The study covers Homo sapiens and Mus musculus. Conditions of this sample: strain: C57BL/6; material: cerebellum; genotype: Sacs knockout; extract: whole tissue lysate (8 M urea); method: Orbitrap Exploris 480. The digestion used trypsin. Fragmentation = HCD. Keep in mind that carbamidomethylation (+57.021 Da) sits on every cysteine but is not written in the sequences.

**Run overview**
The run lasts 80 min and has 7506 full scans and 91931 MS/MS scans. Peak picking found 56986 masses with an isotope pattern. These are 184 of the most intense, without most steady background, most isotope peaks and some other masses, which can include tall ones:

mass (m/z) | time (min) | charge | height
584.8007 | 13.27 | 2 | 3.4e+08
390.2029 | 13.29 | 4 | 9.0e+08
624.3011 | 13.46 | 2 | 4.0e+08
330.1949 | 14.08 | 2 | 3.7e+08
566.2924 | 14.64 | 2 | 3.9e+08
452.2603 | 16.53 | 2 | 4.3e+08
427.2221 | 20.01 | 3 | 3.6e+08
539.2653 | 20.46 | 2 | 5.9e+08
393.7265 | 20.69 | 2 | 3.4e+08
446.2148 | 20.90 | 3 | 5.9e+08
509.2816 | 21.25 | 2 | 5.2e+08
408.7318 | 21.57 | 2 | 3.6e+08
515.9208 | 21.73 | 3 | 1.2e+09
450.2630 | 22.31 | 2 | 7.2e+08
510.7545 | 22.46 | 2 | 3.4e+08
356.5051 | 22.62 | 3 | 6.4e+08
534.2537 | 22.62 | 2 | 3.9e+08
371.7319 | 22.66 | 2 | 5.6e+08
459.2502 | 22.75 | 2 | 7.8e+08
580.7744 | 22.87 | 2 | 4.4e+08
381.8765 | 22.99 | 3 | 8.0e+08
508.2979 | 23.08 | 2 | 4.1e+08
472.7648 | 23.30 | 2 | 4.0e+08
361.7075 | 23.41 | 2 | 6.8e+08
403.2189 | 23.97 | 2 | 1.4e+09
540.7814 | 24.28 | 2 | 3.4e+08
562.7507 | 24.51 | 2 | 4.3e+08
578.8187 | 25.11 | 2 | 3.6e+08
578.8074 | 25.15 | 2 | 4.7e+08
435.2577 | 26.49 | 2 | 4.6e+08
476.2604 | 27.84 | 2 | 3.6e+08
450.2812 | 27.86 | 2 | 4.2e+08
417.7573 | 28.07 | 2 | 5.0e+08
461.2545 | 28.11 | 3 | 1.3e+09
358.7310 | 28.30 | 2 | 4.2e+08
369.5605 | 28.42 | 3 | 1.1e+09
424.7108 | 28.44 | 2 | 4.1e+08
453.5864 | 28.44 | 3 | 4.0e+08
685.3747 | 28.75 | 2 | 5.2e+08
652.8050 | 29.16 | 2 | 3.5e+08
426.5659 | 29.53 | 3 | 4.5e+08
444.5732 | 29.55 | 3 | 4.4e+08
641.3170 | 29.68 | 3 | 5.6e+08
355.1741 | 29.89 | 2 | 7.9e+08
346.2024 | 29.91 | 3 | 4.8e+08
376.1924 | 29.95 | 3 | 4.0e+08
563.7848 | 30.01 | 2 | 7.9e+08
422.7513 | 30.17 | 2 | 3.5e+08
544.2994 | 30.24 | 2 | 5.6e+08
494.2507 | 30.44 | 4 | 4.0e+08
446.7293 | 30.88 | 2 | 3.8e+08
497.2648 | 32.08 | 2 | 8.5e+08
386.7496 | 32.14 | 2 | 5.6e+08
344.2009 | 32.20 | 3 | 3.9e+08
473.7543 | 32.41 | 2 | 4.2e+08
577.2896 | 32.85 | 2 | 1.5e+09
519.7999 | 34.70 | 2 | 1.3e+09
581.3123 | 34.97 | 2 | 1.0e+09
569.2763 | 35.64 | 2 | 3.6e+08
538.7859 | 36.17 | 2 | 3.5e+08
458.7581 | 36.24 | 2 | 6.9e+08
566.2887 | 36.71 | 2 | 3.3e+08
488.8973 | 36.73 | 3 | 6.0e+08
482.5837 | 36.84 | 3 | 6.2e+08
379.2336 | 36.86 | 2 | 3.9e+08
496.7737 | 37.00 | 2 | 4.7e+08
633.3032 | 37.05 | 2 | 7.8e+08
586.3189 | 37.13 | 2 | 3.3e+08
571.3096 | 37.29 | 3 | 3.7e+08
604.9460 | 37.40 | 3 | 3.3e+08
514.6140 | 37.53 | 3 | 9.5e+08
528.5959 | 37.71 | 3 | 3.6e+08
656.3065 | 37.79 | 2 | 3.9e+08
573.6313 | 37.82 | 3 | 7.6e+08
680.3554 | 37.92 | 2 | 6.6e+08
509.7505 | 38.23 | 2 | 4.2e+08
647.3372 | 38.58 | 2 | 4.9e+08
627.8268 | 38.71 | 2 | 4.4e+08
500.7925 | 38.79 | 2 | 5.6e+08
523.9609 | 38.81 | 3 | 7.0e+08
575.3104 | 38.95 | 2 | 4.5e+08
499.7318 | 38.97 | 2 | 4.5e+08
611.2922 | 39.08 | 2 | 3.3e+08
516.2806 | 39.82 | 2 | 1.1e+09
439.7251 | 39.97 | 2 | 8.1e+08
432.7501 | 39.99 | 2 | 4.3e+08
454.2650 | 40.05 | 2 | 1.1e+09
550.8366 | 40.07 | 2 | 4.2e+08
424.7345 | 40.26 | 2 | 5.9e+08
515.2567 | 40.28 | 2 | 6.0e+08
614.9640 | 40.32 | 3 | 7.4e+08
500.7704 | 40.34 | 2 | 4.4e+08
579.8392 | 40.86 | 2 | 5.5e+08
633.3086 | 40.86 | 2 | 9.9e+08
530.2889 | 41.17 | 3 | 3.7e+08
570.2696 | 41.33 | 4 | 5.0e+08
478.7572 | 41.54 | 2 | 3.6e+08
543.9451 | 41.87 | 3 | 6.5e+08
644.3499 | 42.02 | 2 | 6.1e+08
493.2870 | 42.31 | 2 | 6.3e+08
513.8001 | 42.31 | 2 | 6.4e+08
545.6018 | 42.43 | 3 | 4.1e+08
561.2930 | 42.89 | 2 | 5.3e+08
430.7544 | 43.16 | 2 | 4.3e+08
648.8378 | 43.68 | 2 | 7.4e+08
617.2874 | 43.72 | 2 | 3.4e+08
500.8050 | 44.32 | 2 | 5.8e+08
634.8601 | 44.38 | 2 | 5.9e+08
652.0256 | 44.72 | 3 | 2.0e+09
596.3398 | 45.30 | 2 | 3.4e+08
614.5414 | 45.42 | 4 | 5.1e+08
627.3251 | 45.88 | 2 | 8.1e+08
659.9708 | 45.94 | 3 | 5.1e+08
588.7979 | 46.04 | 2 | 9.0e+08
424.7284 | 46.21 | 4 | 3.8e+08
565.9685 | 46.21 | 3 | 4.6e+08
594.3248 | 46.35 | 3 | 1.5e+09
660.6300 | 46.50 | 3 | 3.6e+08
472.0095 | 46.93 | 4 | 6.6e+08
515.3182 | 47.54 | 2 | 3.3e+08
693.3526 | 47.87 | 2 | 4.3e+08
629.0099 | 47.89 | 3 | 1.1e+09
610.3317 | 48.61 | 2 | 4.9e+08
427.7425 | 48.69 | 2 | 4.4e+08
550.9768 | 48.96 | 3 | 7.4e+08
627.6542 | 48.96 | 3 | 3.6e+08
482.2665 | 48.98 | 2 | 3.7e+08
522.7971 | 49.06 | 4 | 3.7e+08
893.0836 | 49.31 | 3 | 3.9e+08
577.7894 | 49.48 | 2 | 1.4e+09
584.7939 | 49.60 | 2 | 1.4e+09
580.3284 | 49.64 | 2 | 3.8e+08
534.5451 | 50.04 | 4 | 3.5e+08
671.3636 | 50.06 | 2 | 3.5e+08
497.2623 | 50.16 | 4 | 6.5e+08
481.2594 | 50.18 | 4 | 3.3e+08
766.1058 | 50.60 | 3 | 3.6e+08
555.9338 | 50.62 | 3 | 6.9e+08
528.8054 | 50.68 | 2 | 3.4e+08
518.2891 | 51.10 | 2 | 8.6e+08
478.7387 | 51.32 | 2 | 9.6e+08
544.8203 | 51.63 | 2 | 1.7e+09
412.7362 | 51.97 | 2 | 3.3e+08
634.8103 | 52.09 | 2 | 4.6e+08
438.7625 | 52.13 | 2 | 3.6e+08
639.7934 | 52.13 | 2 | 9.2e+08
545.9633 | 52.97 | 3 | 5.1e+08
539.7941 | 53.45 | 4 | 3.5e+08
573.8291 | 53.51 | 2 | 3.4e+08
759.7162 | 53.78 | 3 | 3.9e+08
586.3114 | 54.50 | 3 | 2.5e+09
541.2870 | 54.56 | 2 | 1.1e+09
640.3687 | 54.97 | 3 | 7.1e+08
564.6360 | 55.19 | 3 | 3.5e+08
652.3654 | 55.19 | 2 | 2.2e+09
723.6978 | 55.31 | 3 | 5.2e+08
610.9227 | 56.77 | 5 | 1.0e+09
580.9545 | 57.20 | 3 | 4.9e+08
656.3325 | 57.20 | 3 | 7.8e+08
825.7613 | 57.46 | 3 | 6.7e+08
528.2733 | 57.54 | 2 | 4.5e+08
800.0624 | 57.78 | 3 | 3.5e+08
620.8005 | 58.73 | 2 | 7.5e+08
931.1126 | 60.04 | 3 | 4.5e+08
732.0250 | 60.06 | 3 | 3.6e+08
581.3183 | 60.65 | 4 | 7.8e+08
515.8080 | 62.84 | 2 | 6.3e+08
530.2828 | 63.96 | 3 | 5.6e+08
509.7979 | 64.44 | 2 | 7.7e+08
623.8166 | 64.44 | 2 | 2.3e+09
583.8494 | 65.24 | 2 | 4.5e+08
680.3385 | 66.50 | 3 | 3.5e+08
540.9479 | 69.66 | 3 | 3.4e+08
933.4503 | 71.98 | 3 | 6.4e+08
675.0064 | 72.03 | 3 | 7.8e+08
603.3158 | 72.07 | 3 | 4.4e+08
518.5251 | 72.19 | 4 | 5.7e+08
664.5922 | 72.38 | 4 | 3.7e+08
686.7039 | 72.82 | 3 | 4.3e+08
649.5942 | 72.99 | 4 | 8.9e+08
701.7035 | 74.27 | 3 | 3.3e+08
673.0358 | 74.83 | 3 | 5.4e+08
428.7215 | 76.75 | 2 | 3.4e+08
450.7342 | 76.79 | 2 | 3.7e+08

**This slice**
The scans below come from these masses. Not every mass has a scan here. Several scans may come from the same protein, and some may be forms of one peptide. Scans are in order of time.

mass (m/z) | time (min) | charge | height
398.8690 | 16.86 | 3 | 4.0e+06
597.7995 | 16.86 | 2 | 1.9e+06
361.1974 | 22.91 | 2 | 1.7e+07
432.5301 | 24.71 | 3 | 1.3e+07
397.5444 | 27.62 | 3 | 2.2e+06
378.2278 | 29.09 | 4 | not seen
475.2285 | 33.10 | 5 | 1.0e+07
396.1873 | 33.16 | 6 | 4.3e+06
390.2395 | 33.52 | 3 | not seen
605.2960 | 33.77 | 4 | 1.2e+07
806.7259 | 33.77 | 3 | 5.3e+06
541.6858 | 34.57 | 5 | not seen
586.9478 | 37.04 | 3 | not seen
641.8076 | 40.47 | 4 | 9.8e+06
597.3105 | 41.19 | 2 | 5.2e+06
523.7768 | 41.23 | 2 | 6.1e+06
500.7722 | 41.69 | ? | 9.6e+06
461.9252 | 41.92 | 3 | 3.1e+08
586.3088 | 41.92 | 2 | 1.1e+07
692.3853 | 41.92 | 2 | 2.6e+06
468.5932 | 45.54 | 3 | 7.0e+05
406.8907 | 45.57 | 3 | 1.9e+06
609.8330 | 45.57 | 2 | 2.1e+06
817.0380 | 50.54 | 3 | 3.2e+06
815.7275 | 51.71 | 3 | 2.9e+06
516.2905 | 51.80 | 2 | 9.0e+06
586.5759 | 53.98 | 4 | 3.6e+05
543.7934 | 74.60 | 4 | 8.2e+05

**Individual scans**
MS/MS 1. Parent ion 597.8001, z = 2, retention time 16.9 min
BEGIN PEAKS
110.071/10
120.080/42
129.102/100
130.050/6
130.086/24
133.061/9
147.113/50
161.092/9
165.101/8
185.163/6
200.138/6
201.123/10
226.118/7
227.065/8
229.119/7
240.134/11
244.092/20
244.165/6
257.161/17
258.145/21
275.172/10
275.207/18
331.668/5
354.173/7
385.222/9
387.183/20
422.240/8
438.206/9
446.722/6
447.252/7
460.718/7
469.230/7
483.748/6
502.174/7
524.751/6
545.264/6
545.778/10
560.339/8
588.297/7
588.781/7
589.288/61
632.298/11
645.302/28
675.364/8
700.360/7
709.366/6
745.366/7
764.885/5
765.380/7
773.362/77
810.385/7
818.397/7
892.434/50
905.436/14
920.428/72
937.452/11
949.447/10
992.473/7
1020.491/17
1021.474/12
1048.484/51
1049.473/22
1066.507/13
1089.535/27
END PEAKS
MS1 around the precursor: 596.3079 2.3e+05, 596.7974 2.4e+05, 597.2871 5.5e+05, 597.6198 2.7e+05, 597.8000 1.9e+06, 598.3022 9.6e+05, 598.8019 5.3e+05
Annotation:
y1: 147.113
y2: 275.172
y3: 422.240
y6: 810.385
y7^2: 483.748
b2: 229.119
b3: 385.222
b5: 645.302
b6: 773.362
b6^2: 387.183
b7: 920.428
b7^2: 460.718
b8: 1048.484
b8^2: 524.751
y1-H2O: 129.102
y1-NH3: 130.086
y2-H2O: 257.161
y2-NH3: 258.145
y7-NH3: 949.447
a2: 201.123
a6: 745.366
a7: 892.434
a8: 1020.491
precursor-NH3^2: 589.288
imm. F: 120.080
Likeliest peptide: VERMEQFQK - 0.99
Source protein: Hsp90 co-chaperone Cdc37 (Cdc37, Q61081)

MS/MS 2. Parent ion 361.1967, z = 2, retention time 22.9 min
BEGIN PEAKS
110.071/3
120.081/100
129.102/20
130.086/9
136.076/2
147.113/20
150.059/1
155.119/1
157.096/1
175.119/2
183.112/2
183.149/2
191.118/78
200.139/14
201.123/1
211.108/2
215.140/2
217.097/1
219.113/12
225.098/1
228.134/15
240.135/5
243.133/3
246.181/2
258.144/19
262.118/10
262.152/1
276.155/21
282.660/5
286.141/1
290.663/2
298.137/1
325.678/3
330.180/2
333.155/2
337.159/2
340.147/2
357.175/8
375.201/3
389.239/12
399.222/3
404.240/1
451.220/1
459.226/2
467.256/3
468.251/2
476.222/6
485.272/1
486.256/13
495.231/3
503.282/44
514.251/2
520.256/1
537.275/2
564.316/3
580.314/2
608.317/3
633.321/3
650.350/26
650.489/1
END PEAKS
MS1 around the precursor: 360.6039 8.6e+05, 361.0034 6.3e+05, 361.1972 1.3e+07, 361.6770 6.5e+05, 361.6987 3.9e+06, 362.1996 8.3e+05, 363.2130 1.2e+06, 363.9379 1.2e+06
Annotation: nothing assigned
Likeliest peptide: unidentified

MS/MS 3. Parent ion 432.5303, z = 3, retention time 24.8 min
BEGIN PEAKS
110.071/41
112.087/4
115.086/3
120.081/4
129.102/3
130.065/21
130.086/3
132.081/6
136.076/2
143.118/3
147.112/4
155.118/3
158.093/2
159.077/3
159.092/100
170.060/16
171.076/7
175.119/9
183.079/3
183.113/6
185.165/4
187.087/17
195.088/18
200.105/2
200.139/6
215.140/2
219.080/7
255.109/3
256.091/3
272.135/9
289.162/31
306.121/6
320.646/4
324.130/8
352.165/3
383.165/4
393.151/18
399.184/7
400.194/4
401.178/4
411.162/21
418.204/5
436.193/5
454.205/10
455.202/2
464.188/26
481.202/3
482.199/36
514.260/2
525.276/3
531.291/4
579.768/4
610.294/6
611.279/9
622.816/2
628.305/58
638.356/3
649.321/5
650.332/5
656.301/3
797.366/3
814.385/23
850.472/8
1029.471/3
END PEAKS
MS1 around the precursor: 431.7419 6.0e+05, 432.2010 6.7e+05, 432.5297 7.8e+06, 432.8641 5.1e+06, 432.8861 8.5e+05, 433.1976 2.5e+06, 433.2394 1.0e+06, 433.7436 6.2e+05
Annotation:
y1: 175.119
y2: 289.162
y3: 418.204
y4: 531.291
y5: 628.305
y6: 814.385
y10^2: 579.768
b2: 195.088
b3: 324.130
b4: 411.162
b5: 482.199
y1-NH3: 158.093
y2-NH3: 272.135
y3-H2O: 400.194
y3-NH3: 401.178
y4-NH3: 514.260
y5-H2O: 610.294
y5-NH3: 611.279
y6-NH3^2: 399.184
b3-H2O: 306.121
b4-H2O: 393.151
b5-H2O: 464.188
a4: 383.165
a5: 454.205
internal SA: 159.077
imm. H: 110.071
imm. R-NH3: 112.087
imm. W: 159.092
Likeliest peptide: HGESAWN[Ammonia-loss]LENR - 0.75; else anything else - 0.25
Source protein: Phosphoglycerate mutase 1 (Pgam1, Q9DBJ1), if the peptide is right

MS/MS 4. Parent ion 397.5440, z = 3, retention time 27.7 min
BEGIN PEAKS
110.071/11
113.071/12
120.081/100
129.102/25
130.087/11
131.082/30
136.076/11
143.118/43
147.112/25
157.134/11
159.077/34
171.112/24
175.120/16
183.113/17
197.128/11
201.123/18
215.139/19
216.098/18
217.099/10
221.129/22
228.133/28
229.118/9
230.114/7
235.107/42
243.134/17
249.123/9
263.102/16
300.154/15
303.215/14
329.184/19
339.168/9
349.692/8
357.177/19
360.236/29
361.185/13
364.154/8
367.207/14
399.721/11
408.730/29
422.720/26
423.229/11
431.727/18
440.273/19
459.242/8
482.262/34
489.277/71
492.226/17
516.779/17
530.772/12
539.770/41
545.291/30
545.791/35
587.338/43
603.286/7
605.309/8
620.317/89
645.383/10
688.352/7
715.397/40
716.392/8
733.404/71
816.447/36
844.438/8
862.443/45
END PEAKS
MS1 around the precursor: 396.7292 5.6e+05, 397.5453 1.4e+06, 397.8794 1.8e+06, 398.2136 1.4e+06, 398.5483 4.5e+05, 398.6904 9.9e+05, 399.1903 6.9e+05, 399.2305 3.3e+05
Annotation:
y1: 147.112
y2: 303.215
y3: 360.236
y4: 489.277
y5: 620.317
y6: 733.404
y6^2: 367.207
y7: 862.443
y7^2: 431.727
y9^2: 516.779
y10^2: 545.291
b2: 159.077
b3: 216.098
b4: 329.184
y1-H2O: 129.102
y1-NH3: 130.087
y5-NH3: 603.286
y6-H2O: 715.397
y7-H2O: 844.438
y7-H2O^2: 422.720
a2: 131.082
internal GL-CO: 143.118
internal GL: 171.112
internal LE-CO: 215.139
internal GGL: 228.133
internal LE: 243.134
internal GLE: 300.154
internal GGLE: 357.177
y10^2 isotope: 545.791
Likeliest peptide: TGGLELMEGRK - 0.99
Source protein: ATP-dependent 6-phosphofructokinase, muscle type (Pfkm, P47857)

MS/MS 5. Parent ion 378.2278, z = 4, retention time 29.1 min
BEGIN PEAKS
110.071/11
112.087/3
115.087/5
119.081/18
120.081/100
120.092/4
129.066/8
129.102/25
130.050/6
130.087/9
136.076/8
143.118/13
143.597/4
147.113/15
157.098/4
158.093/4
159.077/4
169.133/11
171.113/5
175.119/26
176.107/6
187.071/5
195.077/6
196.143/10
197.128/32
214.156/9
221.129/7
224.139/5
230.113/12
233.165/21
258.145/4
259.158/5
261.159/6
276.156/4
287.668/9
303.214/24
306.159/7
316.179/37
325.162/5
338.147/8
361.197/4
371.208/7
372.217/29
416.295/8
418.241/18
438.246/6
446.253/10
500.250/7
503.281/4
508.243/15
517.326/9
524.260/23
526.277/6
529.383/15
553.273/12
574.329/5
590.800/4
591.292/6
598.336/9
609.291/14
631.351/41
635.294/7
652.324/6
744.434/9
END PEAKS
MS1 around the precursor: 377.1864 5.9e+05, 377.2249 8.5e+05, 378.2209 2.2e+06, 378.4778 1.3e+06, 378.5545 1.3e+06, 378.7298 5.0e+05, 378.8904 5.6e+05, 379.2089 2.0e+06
Annotation:
y1: 147.113
y2: 303.214
y3: 416.295
y4: 529.383
y1-H2O: 129.102
y1-NH3: 130.087
y2-NH3^2: 143.597
b3-NH3: 325.162
b4-NH3: 438.246
b5-NH3: 553.273
a2: 158.093
imm. R-NH3: 112.087
Likeliest peptide: QGRLDPGSAVLLRK - 0.90
Source protein: Regulating synaptic membrane exocytosis 1 (Rims1, F6VBV0)
Another precursor seems to contribute: QIFLGGVDKR, charge 3, m/z 378.22; its peaks: y1 175.119, y3 418.241, y5 574.329, y6 631.351, y7 744.434

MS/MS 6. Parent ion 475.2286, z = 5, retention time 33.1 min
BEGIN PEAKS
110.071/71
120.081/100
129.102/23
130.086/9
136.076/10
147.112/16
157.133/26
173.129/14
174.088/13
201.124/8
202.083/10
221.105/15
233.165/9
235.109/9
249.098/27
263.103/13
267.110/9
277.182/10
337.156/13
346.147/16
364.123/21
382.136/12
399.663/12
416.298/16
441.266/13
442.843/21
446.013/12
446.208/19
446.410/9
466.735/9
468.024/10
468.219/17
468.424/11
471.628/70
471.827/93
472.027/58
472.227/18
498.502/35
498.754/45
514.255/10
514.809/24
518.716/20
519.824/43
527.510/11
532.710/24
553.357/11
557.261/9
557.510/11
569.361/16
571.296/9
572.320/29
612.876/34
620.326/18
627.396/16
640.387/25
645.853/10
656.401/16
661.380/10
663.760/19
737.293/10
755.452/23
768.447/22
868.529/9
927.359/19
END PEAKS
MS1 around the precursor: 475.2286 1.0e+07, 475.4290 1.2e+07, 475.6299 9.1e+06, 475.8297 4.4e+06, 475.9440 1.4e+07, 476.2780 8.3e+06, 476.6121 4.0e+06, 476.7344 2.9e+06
Annotation:
y1: 147.112
y3: 416.298
y4: 553.357
y4^2: 277.182
y5: 640.387
y6: 768.447
y7^2: 441.266
y8^2: 514.809
y9^2: 572.320
y10^2: 645.853
b2: 267.110
b3: 382.136
y1-H2O: 129.102
y1-NH3: 130.086
b2-H2O: 249.098
b3-H2O: 364.123
b6-H2O^2: 399.663
b7-H2O: 927.359
b8-H2O^2: 532.710
b10-H2O^2: 663.760
b11-H2O^2: 737.293
precursor-H2O^5: 471.628
precursor-NH3^5: 471.827
internal FD-CO: 235.109
internal FD: 263.103
imm. H: 110.071
imm. F: 120.081
imm. Y: 136.076
precursor-NH3^5 isotope: 472.027
precursor-NH3^5 2nd isotope: 472.227
Likeliest peptide: EHDYRDEHFDFIQSHIRK - 0.99
Source protein: Cytoplasmic dynein 1 light intermediate chain 1 (Dync1li1, Q8R1Q8)

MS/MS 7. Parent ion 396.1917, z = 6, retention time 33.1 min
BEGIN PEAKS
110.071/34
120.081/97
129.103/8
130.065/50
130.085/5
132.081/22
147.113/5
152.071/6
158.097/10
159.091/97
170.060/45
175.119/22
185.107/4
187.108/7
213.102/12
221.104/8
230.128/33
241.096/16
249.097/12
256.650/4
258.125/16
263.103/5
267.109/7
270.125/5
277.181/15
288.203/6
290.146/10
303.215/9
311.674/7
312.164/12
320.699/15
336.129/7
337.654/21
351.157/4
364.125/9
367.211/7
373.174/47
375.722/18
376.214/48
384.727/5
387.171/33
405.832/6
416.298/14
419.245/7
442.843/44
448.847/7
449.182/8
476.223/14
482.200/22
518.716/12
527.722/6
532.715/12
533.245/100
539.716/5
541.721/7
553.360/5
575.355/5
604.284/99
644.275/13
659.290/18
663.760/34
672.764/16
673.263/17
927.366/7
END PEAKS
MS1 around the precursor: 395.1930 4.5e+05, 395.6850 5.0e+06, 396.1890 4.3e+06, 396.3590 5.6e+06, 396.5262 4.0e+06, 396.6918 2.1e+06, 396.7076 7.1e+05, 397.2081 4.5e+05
Same neutral mass as scan 6, at another charge and at about the same time. The peaks in common include that scan's b2, y1, y3, y4 and y4^2.
Annotation:
y1: 147.113
y2: 303.215
y3: 416.298
y4: 553.360
y4^2: 277.181
y5^2: 320.699
y6^2: 384.727
b2: 267.109
b5^2: 351.157
b8^2: 541.721
b10^2: 672.764
b10^3: 448.847
y1-H2O: 129.103
y1-NH3: 130.085
y6-H2O^2: 375.722
y6-NH3^2: 376.214
b2-H2O: 249.097
b3-H2O: 364.125
b7-H2O: 927.366
b8-H2O^2: 532.715
b10-H2O^2: 663.760
imm. H: 110.071
imm. F: 120.081
b10^3 isotope: 449.182
b10^2 isotope: 673.263
Likeliest peptide: EHDYRDEHFDFIQSHIRK - 0.99
Source protein: Cytoplasmic dynein 1 light intermediate chain 1 (Dync1li1, Q8R1Q8)

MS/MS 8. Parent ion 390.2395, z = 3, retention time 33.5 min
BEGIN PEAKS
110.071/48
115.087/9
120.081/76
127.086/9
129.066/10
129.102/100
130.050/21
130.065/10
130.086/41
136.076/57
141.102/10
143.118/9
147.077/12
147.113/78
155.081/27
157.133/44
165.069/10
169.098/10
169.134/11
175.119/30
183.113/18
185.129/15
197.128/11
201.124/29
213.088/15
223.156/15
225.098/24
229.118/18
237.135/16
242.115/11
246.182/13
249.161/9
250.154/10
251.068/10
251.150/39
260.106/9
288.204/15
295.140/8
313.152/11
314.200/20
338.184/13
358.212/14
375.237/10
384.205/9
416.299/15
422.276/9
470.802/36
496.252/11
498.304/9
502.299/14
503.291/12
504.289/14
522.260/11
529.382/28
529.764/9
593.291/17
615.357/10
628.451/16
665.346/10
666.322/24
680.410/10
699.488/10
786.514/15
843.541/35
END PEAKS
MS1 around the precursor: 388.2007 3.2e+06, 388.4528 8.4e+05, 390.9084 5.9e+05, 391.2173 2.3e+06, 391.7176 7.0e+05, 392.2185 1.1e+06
Compared with scan 5, the neutral mass is about 341.19 Da lighter. Shared peaks include that scan's y1, y3 and y4.
Annotation:
y1: 147.113
y3: 416.299
y4: 529.382
y5: 628.451
y6: 699.488
y7: 786.514
y8: 843.541
y8^2: 422.276
y9^2: 470.802
b2: 229.118
y1-H2O: 129.102
y1-NH3: 130.086
b10-NH3^2: 503.291
a2: 201.124
internal PGS: 242.115
internal PGSA: 313.152
Likeliest peptide: LDPGSAVLLRK - 0.99
Source protein: Regulating synaptic membrane exocytosis 1 (Rims1, F6VBV0)

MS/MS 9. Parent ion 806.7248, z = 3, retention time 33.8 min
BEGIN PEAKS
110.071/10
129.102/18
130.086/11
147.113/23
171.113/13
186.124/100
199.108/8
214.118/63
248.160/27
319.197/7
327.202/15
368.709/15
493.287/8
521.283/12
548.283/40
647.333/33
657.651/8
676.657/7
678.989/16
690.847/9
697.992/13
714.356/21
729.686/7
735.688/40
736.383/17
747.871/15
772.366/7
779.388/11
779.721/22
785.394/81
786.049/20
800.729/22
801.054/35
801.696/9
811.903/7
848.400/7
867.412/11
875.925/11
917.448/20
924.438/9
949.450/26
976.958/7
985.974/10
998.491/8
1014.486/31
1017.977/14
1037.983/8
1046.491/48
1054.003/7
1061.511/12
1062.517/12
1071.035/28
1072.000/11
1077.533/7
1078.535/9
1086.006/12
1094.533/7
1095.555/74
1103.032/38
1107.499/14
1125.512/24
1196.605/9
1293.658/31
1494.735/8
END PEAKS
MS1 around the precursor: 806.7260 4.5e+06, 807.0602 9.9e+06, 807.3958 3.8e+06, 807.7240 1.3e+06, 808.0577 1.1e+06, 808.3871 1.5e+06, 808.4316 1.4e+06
Annotation:
y1: 147.113
y2: 248.160
y3: 319.197
y6^2: 368.709
y9: 1095.555
y9^2: 548.283
y10: 1196.605
y11: 1293.658
y11^2: 647.333
y12^2: 690.847
y14: 1494.735
y14^2: 747.871
y15^2: 811.903
y16^2: 875.925
y17^2: 949.450
y18^2: 1017.977
y19^2: 1046.491
y19^3: 697.992
y20^2: 1103.032
y20^3: 735.688
b2: 214.118
b3: 327.202
b5: 521.283
b8: 924.438
b11: 1125.512
b18^2: 976.958
b20^2: 1086.006
y1-H2O: 129.102
y1-NH3: 130.086
y9-NH3: 1078.535
y16-NH3^2: 867.412
y17-CH4SO^2: 917.448
y18-CH4SO^2: 985.974
y19-CH4SO^2: 1014.486
y19-NH3^2: 1037.983
y20-CH4SO^2: 1071.035
b11-CH4SO: 1061.511
b11-H2O: 1107.499
a2: 186.124
a5: 493.287
precursor-CH4SO^3: 785.394
precursor-H2O^3: 800.729
precursor-NH3^3: 801.054
internal LG: 171.113
internal PT: 199.108
internal PTPFDR: 714.356
imm. H: 110.071
b11-CH4SO isotope: 1062.517
Likeliest peptide: NVLGHM[Oxidation]QQGGSPTPFDRNFATK - 0.99
Source protein: ATP-dependent 6-phosphofructokinase, muscle type (Pfkm, P47857)

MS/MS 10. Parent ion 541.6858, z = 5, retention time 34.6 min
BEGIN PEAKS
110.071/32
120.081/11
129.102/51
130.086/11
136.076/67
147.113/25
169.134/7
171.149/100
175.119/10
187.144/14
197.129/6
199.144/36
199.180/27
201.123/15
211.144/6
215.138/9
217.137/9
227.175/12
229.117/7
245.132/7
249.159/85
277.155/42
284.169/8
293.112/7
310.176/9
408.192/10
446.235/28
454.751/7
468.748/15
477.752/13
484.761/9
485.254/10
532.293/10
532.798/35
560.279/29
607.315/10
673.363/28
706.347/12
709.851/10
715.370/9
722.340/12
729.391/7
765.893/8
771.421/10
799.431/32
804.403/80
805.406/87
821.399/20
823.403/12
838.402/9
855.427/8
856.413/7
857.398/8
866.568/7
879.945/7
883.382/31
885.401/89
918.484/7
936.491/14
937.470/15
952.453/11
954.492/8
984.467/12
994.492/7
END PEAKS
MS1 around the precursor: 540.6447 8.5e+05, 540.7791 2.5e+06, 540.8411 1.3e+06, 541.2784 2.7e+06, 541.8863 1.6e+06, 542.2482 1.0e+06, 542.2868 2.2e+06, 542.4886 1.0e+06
Annotation:
y1: 147.113
y12^2: 715.370
y13^2: 765.893
y14^2: 823.403
y15^2: 879.945
y16^2: 937.470
b2: 227.175
y1-H2O: 129.102
y1-NH3: 130.086
a2: 199.180
imm. H: 110.071
imm. Y: 136.076
Likeliest peptide: ILAKYEIDLDTSDHAHLEHISRK - 0.90
Source protein: ATP-dependent 6-phosphofructokinase, muscle type (Pfkm, P47857)

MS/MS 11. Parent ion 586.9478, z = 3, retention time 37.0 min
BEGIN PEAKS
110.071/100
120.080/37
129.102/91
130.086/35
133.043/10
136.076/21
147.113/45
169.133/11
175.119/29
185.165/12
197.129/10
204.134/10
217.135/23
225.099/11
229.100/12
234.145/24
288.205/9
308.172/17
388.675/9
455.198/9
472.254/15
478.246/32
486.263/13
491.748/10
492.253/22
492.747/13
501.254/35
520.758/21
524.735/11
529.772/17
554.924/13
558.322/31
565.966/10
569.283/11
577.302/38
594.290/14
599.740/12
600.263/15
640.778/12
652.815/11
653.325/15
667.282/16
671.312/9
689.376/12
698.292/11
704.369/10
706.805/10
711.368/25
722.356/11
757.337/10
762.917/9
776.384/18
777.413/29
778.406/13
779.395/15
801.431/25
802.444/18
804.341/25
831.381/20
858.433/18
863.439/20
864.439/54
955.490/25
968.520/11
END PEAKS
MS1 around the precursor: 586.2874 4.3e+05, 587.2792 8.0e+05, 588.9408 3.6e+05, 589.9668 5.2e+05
Annotation:
y1: 147.113
y2: 234.145
y6: 711.368
y7: 858.433
y8: 955.490
y8^2: 478.246
y11^2: 652.815
y14^2: 831.381
b4: 455.198
b6: 667.282
b7: 804.341
b9^2: 524.735
b12^2: 706.805
y1-H2O: 129.102
y1-NH3: 130.086
b11-H2O^2: 640.778
b12-NH3^2: 698.292
internal PFYSNI: 722.356
imm. H: 110.071
imm. F: 120.080
imm. Y: 136.076
Likeliest peptide: PPMEPDHPFYSNISK - 0.90
Source protein: Phosphoglycerate mutase 1 (Pgam1, Q9DBJ1) (or a close relative)

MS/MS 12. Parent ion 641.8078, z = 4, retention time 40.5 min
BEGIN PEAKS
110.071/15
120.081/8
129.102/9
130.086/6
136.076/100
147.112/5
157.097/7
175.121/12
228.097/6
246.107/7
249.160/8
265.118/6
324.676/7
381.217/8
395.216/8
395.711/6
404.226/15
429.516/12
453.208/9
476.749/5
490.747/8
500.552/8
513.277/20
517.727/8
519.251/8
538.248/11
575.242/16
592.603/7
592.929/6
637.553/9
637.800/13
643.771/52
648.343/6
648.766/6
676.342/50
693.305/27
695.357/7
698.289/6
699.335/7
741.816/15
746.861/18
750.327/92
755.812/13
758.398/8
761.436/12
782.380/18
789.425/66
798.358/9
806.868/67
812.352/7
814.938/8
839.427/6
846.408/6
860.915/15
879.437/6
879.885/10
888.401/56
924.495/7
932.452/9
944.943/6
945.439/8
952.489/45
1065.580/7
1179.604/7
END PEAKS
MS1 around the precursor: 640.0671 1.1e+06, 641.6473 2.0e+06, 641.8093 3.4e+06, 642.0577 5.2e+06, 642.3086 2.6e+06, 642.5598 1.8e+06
Annotation:
y1: 175.121
y3: 404.226
y4: 519.251
y7^2: 453.208
y8^2: 517.727
y9^2: 575.242
y10^2: 643.771
y10^3: 429.516
y11^2: 693.305
y12^2: 750.327
y12^3: 500.552
y13^2: 806.868
y13^3: 538.248
y14^2: 888.401
y14^3: 592.603
y15^2: 944.943
b5: 513.277
b6: 676.342
b7: 789.425
b7^2: 395.216
b8: 952.489
b8^2: 476.749
b9: 1065.580
b10: 1179.604
y12-NH3^2: 741.816
y13-NH3^2: 798.358
y14-NH3^2: 879.885
a6: 648.343
a8: 924.495
precursor-NH3^4: 637.553
imm. H: 110.071
imm. Y: 136.076
precursor-NH3^4 isotope: 637.800
y15^2 isotope: 945.439
Likeliest peptide: GRGLEYLYLNVHDEDRDDQTR - 0.99
Source protein: Cytoplasmic dynein 1 light intermediate chain 1 (Dync1li1, Q8R1Q8)

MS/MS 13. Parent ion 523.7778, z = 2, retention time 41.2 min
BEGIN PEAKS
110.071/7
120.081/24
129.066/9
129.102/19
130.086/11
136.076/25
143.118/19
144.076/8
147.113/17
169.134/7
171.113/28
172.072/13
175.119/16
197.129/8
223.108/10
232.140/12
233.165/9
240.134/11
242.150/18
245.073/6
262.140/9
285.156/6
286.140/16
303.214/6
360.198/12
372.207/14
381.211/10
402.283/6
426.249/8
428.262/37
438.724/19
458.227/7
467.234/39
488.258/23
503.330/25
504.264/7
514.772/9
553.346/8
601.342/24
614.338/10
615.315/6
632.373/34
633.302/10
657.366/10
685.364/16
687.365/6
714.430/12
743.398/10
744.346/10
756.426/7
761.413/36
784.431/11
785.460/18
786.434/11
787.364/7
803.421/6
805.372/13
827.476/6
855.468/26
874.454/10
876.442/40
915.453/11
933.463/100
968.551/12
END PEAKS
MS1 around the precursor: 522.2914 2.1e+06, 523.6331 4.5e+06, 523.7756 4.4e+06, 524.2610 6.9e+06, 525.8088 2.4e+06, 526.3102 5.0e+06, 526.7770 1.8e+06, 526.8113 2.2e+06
Annotation:
y1: 147.113
y2: 303.214
y3: 402.283
y4: 503.330
y5: 632.373
y6: 761.413
y6^2: 381.211
y7: 876.442
y7^2: 438.724
y8: 933.463
y8^2: 467.234
b2: 171.113
b3: 286.140
b7: 744.346
y1-H2O: 129.102
y1-NH3: 130.086
y6-H2O: 743.398
y6-H2O^2: 372.207
y8-H2O: 915.453
y8-H2O^2: 458.227
a2: 143.118
precursor-H2O^2: 514.772
Likeliest peptide: LGDEETVRK - 0.99
Source protein: Phosphoglycerate mutase 1 (Pgam1, Q9DBJ1) (or a close relative)

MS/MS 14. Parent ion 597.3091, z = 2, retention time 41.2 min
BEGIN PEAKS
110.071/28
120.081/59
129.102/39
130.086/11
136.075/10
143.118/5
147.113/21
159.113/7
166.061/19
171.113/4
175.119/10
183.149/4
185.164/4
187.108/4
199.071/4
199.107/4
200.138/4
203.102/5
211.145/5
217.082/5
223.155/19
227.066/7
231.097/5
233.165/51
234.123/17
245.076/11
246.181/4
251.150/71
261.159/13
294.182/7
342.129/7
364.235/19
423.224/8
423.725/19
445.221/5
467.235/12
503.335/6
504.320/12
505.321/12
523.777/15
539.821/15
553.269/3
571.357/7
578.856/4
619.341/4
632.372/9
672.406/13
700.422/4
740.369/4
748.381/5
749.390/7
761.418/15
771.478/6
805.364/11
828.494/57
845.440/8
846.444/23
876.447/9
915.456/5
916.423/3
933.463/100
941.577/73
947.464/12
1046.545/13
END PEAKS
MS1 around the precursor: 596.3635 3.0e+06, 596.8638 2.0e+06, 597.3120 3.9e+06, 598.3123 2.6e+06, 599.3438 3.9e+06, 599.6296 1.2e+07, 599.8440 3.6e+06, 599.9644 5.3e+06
Compared with scan 13, this peptide measures about 147.06 Da heavier. Shared peaks include scan 13's y1, y5, y6, y7, y8 and y8^2.
Annotation:
y1: 147.113
y5: 632.372
y6: 761.418
y7: 876.447
y8: 933.463
y8^2: 467.235
y9: 1046.545
y9^2: 523.777
b2: 261.159
y1-H2O: 129.102
y1-NH3: 130.086
y8-H2O: 915.456
a2: 233.165
imm. F: 120.081
Likeliest peptide: FLGDEETVRK - 0.99
Source protein: Phosphoglycerate mutase 1 (Pgam1, Q9DBJ1) (or a close relative)

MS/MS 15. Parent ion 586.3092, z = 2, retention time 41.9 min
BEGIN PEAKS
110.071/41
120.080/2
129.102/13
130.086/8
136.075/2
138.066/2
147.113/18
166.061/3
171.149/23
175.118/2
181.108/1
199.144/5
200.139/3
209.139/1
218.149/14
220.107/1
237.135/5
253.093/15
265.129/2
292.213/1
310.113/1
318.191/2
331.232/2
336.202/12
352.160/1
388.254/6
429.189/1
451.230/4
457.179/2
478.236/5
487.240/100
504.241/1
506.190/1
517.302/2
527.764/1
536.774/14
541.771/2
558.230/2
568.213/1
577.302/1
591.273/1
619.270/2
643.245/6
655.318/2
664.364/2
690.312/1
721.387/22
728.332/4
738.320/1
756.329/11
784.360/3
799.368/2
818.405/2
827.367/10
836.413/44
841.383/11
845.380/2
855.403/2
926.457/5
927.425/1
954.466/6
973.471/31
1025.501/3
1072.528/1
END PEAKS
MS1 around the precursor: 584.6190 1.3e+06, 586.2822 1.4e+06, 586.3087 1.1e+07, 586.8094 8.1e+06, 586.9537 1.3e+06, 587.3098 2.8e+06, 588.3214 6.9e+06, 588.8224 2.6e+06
Annotation:
y1: 147.113
y2: 218.149
y3: 331.232
y4: 388.254
y5: 517.302
y6: 664.364
y7: 721.387
y8: 836.413
y9: 973.471
y9^2: 487.240
y10^2: 536.774
b2: 199.144
b3: 336.202
b4: 451.230
b6: 655.318
b7: 784.360
b8: 841.383
b9: 954.466
b10: 1025.501
y1-H2O: 129.102
y1-NH3: 130.086
y2-H2O: 200.139
y8-H2O: 818.405
y9-H2O^2: 478.236
y10-H2O^2: 527.764
b3-H2O: 318.191
a2: 171.149
precursor-H2O^2: 577.302
internal VH-CO: 209.139
internal VH: 237.135
internal HD: 253.093
internal HDG: 310.113
internal VHD: 352.160
internal HDGF: 457.179
imm. H: 110.071
imm. F: 120.080
Likeliest peptide: VVHDGFEGLAK - 0.99
Source protein: ATP-dependent 6-phosphofructokinase, muscle type (Pfkm, P47857) (or a close relative)

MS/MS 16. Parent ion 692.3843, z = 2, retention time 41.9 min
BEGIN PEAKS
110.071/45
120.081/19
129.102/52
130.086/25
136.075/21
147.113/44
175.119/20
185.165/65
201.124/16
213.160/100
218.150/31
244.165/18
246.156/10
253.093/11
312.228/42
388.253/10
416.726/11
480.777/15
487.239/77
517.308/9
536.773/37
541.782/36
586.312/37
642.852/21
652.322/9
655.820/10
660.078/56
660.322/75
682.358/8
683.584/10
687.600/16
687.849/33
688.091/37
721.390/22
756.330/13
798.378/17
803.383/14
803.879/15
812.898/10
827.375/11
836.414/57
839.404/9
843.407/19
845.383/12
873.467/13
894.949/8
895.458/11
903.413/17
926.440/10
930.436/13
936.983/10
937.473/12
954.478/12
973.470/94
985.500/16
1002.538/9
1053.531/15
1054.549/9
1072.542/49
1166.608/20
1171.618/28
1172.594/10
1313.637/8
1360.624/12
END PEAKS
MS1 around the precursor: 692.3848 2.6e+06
Relative to scan 15, the neutral mass is about 212.15 Da heavier. The two peak together, so the shorter may have broken off the longer in the ion source. Recurring here: scan 15's y1, y2, y4, y7, y8, y9, y9^2 and y10^2. Moved by the same mass: that scan's b8 to 1053.531 (b10 here), b9 to 1166.608 (b11 here).
Annotation:
y1: 147.113
y2: 218.150
y4: 388.253
y7: 721.390
y8: 836.414
y9: 973.470
y9^2: 487.239
y10: 1072.542
y10^2: 536.773
y11: 1171.618
y11^2: 586.312
y12^2: 642.852
b2: 213.160
b3: 312.228
b10: 1053.531
b11: 1166.608
y1-H2O: 129.102
y1-NH3: 130.086
y2-NH3: 201.124
a2: 185.165
internal HD: 253.093
imm. H: 110.071
imm. F: 120.081
Likeliest peptide: VLVVHDGFEGLAK - 0.99
Source protein: ATP-dependent 6-phosphofructokinase, muscle type (Pfkm, P47857)

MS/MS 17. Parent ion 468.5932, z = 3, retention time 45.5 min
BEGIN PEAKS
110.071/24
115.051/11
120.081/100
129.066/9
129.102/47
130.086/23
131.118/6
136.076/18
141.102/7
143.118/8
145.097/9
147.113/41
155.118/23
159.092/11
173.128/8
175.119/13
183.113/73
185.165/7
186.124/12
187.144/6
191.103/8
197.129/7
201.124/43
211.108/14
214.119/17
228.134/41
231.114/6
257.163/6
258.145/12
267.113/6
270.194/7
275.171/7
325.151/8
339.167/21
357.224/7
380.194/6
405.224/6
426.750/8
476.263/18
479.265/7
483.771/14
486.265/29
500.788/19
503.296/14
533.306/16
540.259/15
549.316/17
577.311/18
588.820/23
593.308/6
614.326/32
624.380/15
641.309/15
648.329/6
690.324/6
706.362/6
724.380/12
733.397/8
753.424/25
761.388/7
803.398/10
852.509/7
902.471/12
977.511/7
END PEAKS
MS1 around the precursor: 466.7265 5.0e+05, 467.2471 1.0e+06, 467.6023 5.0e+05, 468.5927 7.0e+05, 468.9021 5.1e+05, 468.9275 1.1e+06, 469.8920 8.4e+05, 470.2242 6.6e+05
Annotation:
y1: 147.113
y2: 275.171
y5: 624.380
y6: 753.424
y7^2: 426.750
y8^2: 483.771
y9^2: 533.306
b2: 211.108
b3: 339.167
y1-H2O: 129.102
y1-NH3: 130.086
y2-H2O: 257.163
y2-NH3: 258.145
y10-NH3^2: 588.820
a2: 183.113
internal EHL: 380.194
imm. H: 110.071
Likeliest peptide: D[Dehydrated]LQVNVEHLVQK - 0.90
Source protein: ATP-dependent 6-phosphofructokinase, muscle type (Pfkm, P47857)

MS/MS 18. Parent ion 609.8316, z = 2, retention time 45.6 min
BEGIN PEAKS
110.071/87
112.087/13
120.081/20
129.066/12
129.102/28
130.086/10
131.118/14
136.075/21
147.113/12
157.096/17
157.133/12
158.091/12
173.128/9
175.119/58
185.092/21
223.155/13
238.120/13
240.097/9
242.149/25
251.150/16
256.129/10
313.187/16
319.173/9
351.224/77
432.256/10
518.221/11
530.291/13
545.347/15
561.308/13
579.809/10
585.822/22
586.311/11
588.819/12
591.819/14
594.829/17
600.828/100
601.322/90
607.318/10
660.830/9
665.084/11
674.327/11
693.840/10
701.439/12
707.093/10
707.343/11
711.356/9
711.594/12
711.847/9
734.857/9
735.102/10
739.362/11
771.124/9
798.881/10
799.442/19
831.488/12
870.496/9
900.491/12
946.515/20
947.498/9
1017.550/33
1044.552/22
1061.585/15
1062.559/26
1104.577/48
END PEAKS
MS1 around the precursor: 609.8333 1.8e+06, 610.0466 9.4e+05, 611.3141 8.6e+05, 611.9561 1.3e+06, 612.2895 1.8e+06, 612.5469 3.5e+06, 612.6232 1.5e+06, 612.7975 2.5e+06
Annotation:
y1: 175.119
y3: 319.173
y4: 432.256
y5: 545.347
y6: 701.439
y6^2: 351.224
y10^2: 561.308
b2: 185.092
b3: 256.129
b5: 518.221
b6: 674.327
b8: 900.491
b10: 1044.552
y1-NH3: 158.091
y7-NH3: 799.442
y8-NH3: 946.515
y9-NH3: 1017.550
y10-NH3: 1104.577
b3-H2O: 238.120
a2: 157.096
precursor-H2O^2: 600.828
precursor-NH3^2: 601.322
imm. R-NH3: 112.087
imm. F: 120.081
Likeliest peptide: PSAFDRILGSR - 0.99
Source protein: ATP-dependent 6-phosphofructokinase, muscle type (Pfkm, P47857)

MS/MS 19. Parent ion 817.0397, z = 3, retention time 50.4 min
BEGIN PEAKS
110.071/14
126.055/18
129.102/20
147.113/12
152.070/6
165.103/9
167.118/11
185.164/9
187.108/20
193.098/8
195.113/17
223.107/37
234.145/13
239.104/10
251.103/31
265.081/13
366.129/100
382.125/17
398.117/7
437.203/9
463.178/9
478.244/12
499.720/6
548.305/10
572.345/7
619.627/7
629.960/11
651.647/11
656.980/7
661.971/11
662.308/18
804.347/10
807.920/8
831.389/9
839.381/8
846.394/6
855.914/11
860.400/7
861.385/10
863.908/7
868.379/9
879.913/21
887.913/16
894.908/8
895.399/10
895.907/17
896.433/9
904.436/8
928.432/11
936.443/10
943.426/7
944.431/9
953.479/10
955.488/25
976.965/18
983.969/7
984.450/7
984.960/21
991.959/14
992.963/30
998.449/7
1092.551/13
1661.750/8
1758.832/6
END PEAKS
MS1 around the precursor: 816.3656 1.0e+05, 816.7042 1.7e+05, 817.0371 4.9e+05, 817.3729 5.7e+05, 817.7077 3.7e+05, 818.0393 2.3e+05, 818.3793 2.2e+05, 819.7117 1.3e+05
Annotation:
y1: 147.113
y2: 234.145
y5: 548.305
y8: 955.488
y8^2: 478.244
y9: 1092.551
y14^2: 839.381
y15^2: 895.907
y16^2: 944.431
y17^2: 992.963
b2: 251.103
b3: 366.129
y1-H2O: 129.102
y15-CH4SO^2: 863.908
y17-NH3^2: 984.450
a2: 223.107
internal PP-CO: 167.118
internal PP: 195.113
imm. H: 110.071
Likeliest peptide: SYDVPPP[Oxidation]PM[Oxidation]EPDHPFYSNISK - 0.30; else SYDVPP[Oxidation]PPM[Oxidation]EPDHPFYSNISK - 0.15; else SYDVP[Oxidation]PPPM[Oxidation]EPDHPFYSNISK - 0.05; else anything else - 0.50
Source protein: Phosphoglycerate mutase 1 (Pgam1, Q9DBJ1) (or a close relative), if the peptide is right

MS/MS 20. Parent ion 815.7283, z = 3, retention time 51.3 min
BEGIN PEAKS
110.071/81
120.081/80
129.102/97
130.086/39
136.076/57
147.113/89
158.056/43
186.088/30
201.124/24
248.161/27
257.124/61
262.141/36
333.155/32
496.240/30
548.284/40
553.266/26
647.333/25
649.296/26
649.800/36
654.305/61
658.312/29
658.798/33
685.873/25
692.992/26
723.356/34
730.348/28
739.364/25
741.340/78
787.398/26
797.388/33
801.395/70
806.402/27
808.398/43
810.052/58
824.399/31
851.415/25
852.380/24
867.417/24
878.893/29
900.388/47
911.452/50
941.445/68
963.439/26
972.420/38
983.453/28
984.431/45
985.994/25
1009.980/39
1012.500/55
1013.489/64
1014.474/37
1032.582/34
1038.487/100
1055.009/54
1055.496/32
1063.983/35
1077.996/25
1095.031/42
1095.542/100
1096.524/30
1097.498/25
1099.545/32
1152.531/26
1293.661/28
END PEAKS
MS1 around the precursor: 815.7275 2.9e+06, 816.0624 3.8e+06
Annotation:
y1: 147.113
y2: 248.161
y9^2: 548.284
y11: 1293.661
y11^2: 647.333
y17^2: 941.445
y18^2: 1009.980
y19^2: 1038.487
y20^2: 1095.031
b1: 158.056
b2: 257.124
b11: 1152.531
b19^2: 1063.983
y1-H2O: 129.102
y1-NH3: 130.086
y14-NH3^2: 739.364
y16-NH3^2: 867.417
precursor-NH3^3: 810.052
internal QG: 186.088
internal NFA: 333.155
imm. H: 110.071
imm. F: 120.081
Likeliest peptide: [Carbamyl]-NVLGHMQQGGSPTPFDRNFATK - 0.35; else anything else - 0.65
Source protein: ATP-dependent 6-phosphofructokinase, muscle type (Pfkm, P47857), if the peptide is right

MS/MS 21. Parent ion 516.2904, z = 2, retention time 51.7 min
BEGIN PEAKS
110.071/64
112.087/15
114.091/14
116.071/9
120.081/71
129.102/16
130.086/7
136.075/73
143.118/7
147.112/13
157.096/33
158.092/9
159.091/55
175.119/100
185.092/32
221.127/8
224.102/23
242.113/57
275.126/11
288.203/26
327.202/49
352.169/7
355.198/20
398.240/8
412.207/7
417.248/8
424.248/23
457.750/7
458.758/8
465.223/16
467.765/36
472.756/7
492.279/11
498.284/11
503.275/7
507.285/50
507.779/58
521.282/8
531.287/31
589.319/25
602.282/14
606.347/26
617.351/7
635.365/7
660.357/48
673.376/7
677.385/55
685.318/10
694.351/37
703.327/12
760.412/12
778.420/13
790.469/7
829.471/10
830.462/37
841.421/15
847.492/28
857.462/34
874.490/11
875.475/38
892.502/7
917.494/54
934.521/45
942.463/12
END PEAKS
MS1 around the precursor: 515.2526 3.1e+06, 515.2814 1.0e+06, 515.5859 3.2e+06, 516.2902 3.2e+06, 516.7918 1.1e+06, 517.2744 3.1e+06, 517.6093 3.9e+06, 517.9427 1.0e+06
Annotation:
y1: 175.119
y5: 606.347
y6: 677.385
y7: 790.469
y8: 847.492
y8^2: 424.248
y9: 934.521
y9^2: 467.765
b2: 185.092
b3: 242.113
b4: 355.198
b9: 857.462
y1-NH3: 158.092
y5-NH3: 589.319
y6-NH3: 660.357
y8-NH3: 830.462
y9-NH3: 917.494
y9-H2O^2: 458.758
b3-H2O: 224.102
a2: 157.096
a4: 327.202
a9: 829.471
precursor-H2O^2: 507.285
precursor-NH3^2: 507.779
imm. R-NH3: 112.087
imm. F: 120.081
Likeliest peptide: PSGIAGAFRR - 0.99
Source protein: ATP synthase F(0) complex subunit f, mitochondrial (Atp5mf, P56135)

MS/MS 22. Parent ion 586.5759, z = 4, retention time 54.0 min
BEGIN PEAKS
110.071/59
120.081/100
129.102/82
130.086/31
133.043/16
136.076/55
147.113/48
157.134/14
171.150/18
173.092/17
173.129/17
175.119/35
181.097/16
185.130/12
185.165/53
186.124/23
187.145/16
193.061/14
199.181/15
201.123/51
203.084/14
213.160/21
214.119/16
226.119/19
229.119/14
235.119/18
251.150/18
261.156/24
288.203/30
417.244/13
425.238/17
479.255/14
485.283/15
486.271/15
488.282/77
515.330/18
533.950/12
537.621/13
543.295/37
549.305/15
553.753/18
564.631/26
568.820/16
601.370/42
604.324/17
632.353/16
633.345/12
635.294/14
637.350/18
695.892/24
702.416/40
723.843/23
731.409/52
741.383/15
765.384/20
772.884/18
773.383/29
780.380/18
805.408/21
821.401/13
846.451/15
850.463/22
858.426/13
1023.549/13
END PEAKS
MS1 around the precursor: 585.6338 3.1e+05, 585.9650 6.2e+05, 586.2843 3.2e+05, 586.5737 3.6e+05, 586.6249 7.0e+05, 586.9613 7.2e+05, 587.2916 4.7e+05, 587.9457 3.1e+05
Annotation:
y1: 175.119
y4: 515.330
y8: 1023.549
y9^2: 568.820
y10^2: 637.350
y10^3: 425.238
b7: 858.426
b8^2: 479.255
b10^2: 604.324
b14^2: 846.451
b14^3: 564.631
imm. H: 110.071
Likeliest peptide: RTKDDLEVIHLIEEHQLVR - 0.90
Source protein: RNA-binding protein Ro60 (RO60, O08848)

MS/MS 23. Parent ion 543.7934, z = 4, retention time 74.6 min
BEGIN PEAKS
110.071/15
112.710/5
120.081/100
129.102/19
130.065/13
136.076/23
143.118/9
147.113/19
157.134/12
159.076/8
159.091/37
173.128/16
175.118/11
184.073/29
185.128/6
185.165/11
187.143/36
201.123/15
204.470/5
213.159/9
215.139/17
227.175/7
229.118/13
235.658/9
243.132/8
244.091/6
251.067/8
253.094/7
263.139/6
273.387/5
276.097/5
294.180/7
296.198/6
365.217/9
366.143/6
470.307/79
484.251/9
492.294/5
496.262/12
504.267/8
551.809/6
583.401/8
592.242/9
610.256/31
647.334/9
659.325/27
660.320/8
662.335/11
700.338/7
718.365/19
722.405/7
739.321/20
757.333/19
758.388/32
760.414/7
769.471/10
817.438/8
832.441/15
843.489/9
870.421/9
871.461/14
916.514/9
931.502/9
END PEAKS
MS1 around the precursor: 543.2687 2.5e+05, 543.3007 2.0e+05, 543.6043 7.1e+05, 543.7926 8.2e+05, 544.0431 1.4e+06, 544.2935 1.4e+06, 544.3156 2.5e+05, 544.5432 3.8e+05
Annotation:
y1: 175.118
y4: 470.307
y4^2: 235.658
y6: 769.471
y7: 916.514
b2: 215.139
b4-H2O: 484.251
a2: 187.143
internal PVV: 296.198
imm. W: 159.091
Likeliest peptide: TLWTVLDAIDQM[Oxidation]WLPVVR - 0.90
Source protein: Phosphoglycerate mutase 1 (Pgam1, Q9DBJ1) (or a close relative)

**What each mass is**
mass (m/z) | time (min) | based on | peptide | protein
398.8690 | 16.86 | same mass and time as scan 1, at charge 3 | VERMEQFQK | Cdc37
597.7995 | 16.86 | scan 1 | VERMEQFQK | Cdc37
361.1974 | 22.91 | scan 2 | unknown | -
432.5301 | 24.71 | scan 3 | HGESAWN[Ammonia-loss]LENR (uncertain) | Pgam1, if the peptide is right
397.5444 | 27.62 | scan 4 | TGGLELMEGRK | Pfkm
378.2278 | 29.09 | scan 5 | QGRLDPGSAVLLRK | Rims1
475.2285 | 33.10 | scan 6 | EHDYRDEHFDFIQSHIRK | Dync1li1
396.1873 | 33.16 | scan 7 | EHDYRDEHFDFIQSHIRK | Dync1li1
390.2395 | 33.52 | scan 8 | LDPGSAVLLRK | Rims1
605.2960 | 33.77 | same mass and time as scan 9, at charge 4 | NVLGHM[Oxidation]QQGGSPTPFDRNFATK | Pfkm
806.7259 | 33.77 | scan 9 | NVLGHM[Oxidation]QQGGSPTPFDRNFATK | Pfkm
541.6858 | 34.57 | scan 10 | ILAKYEIDLDTSDHAHLEHISRK | Pfkm
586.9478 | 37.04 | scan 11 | PPMEPDHPFYSNISK | Pgam1 (or a close relative)
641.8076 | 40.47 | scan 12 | GRGLEYLYLNVHDEDRDDQTR | Dync1li1
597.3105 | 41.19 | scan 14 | FLGDEETVRK | Pgam1 (or a close relative)
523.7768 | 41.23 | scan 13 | LGDEETVRK | Pgam1 (or a close relative)
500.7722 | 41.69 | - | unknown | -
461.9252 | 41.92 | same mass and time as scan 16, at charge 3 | VLVVHDGFEGLAK | Pfkm
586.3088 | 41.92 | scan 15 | VVHDGFEGLAK | Pfkm (or a close relative)
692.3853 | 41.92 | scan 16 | VLVVHDGFEGLAK | Pfkm
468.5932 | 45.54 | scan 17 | D[Dehydrated]LQVNVEHLVQK | Pfkm
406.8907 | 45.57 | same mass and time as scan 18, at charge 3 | PSAFDRILGSR | Pfkm
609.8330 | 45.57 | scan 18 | PSAFDRILGSR | Pfkm
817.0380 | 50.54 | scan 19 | SYDVPPP[Oxidation]PM[Oxidation]EPDHPFYSNISK (only a guess) | Pgam1 (or a close relative), if the peptide is right
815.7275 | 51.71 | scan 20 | [Carbamyl]-NVLGHMQQGGSPTPFDRNFATK (only a guess) | Pfkm, if the peptide is right
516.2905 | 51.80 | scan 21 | PSGIAGAFRR | Atp5mf
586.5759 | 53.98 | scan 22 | RTKDDLEVIHLIEEHQLVR | RO60
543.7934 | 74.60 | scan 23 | TLWTVLDAIDQM[Oxidation]WLPVVR | Pgam1 (or a close relative)

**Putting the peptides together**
- Scans 4, 9, 10, 15, 16, 17 and 18: 7 peptides of ATP-dependent 6-phosphofructokinase, muscle type (Pfkm, P47857). These scans cover residues 305-315, 433-445, 503-513, 604-615, 657-678 and 751-773 of its 780 residues. 1 of the peptides could also come from a close relative. Scan 20 may belong here too.
- Scans 5 and 8: 2 peptides of Regulating synaptic membrane exocytosis 1 (Rims1, F6VBV0). These scans cover residues 487-500 of its 1666 residues.
- Scans 6, 7 and 12: 2 peptides of Cytoplasmic dynein 1 light intermediate chain 1 (Dync1li1, Q8R1Q8). These scans cover residues 96-116 and 256-273 of its 523 residues.
- Scans 11, 13, 14 and 23: 4 peptides of Phosphoglycerate mutase 1 (Pgam1, Q9DBJ1). These scans cover residues 66-83, 124-138 and 232-241 of its 254 residues. Each could also come from a close relative. Scans 3 and 19 may belong here too.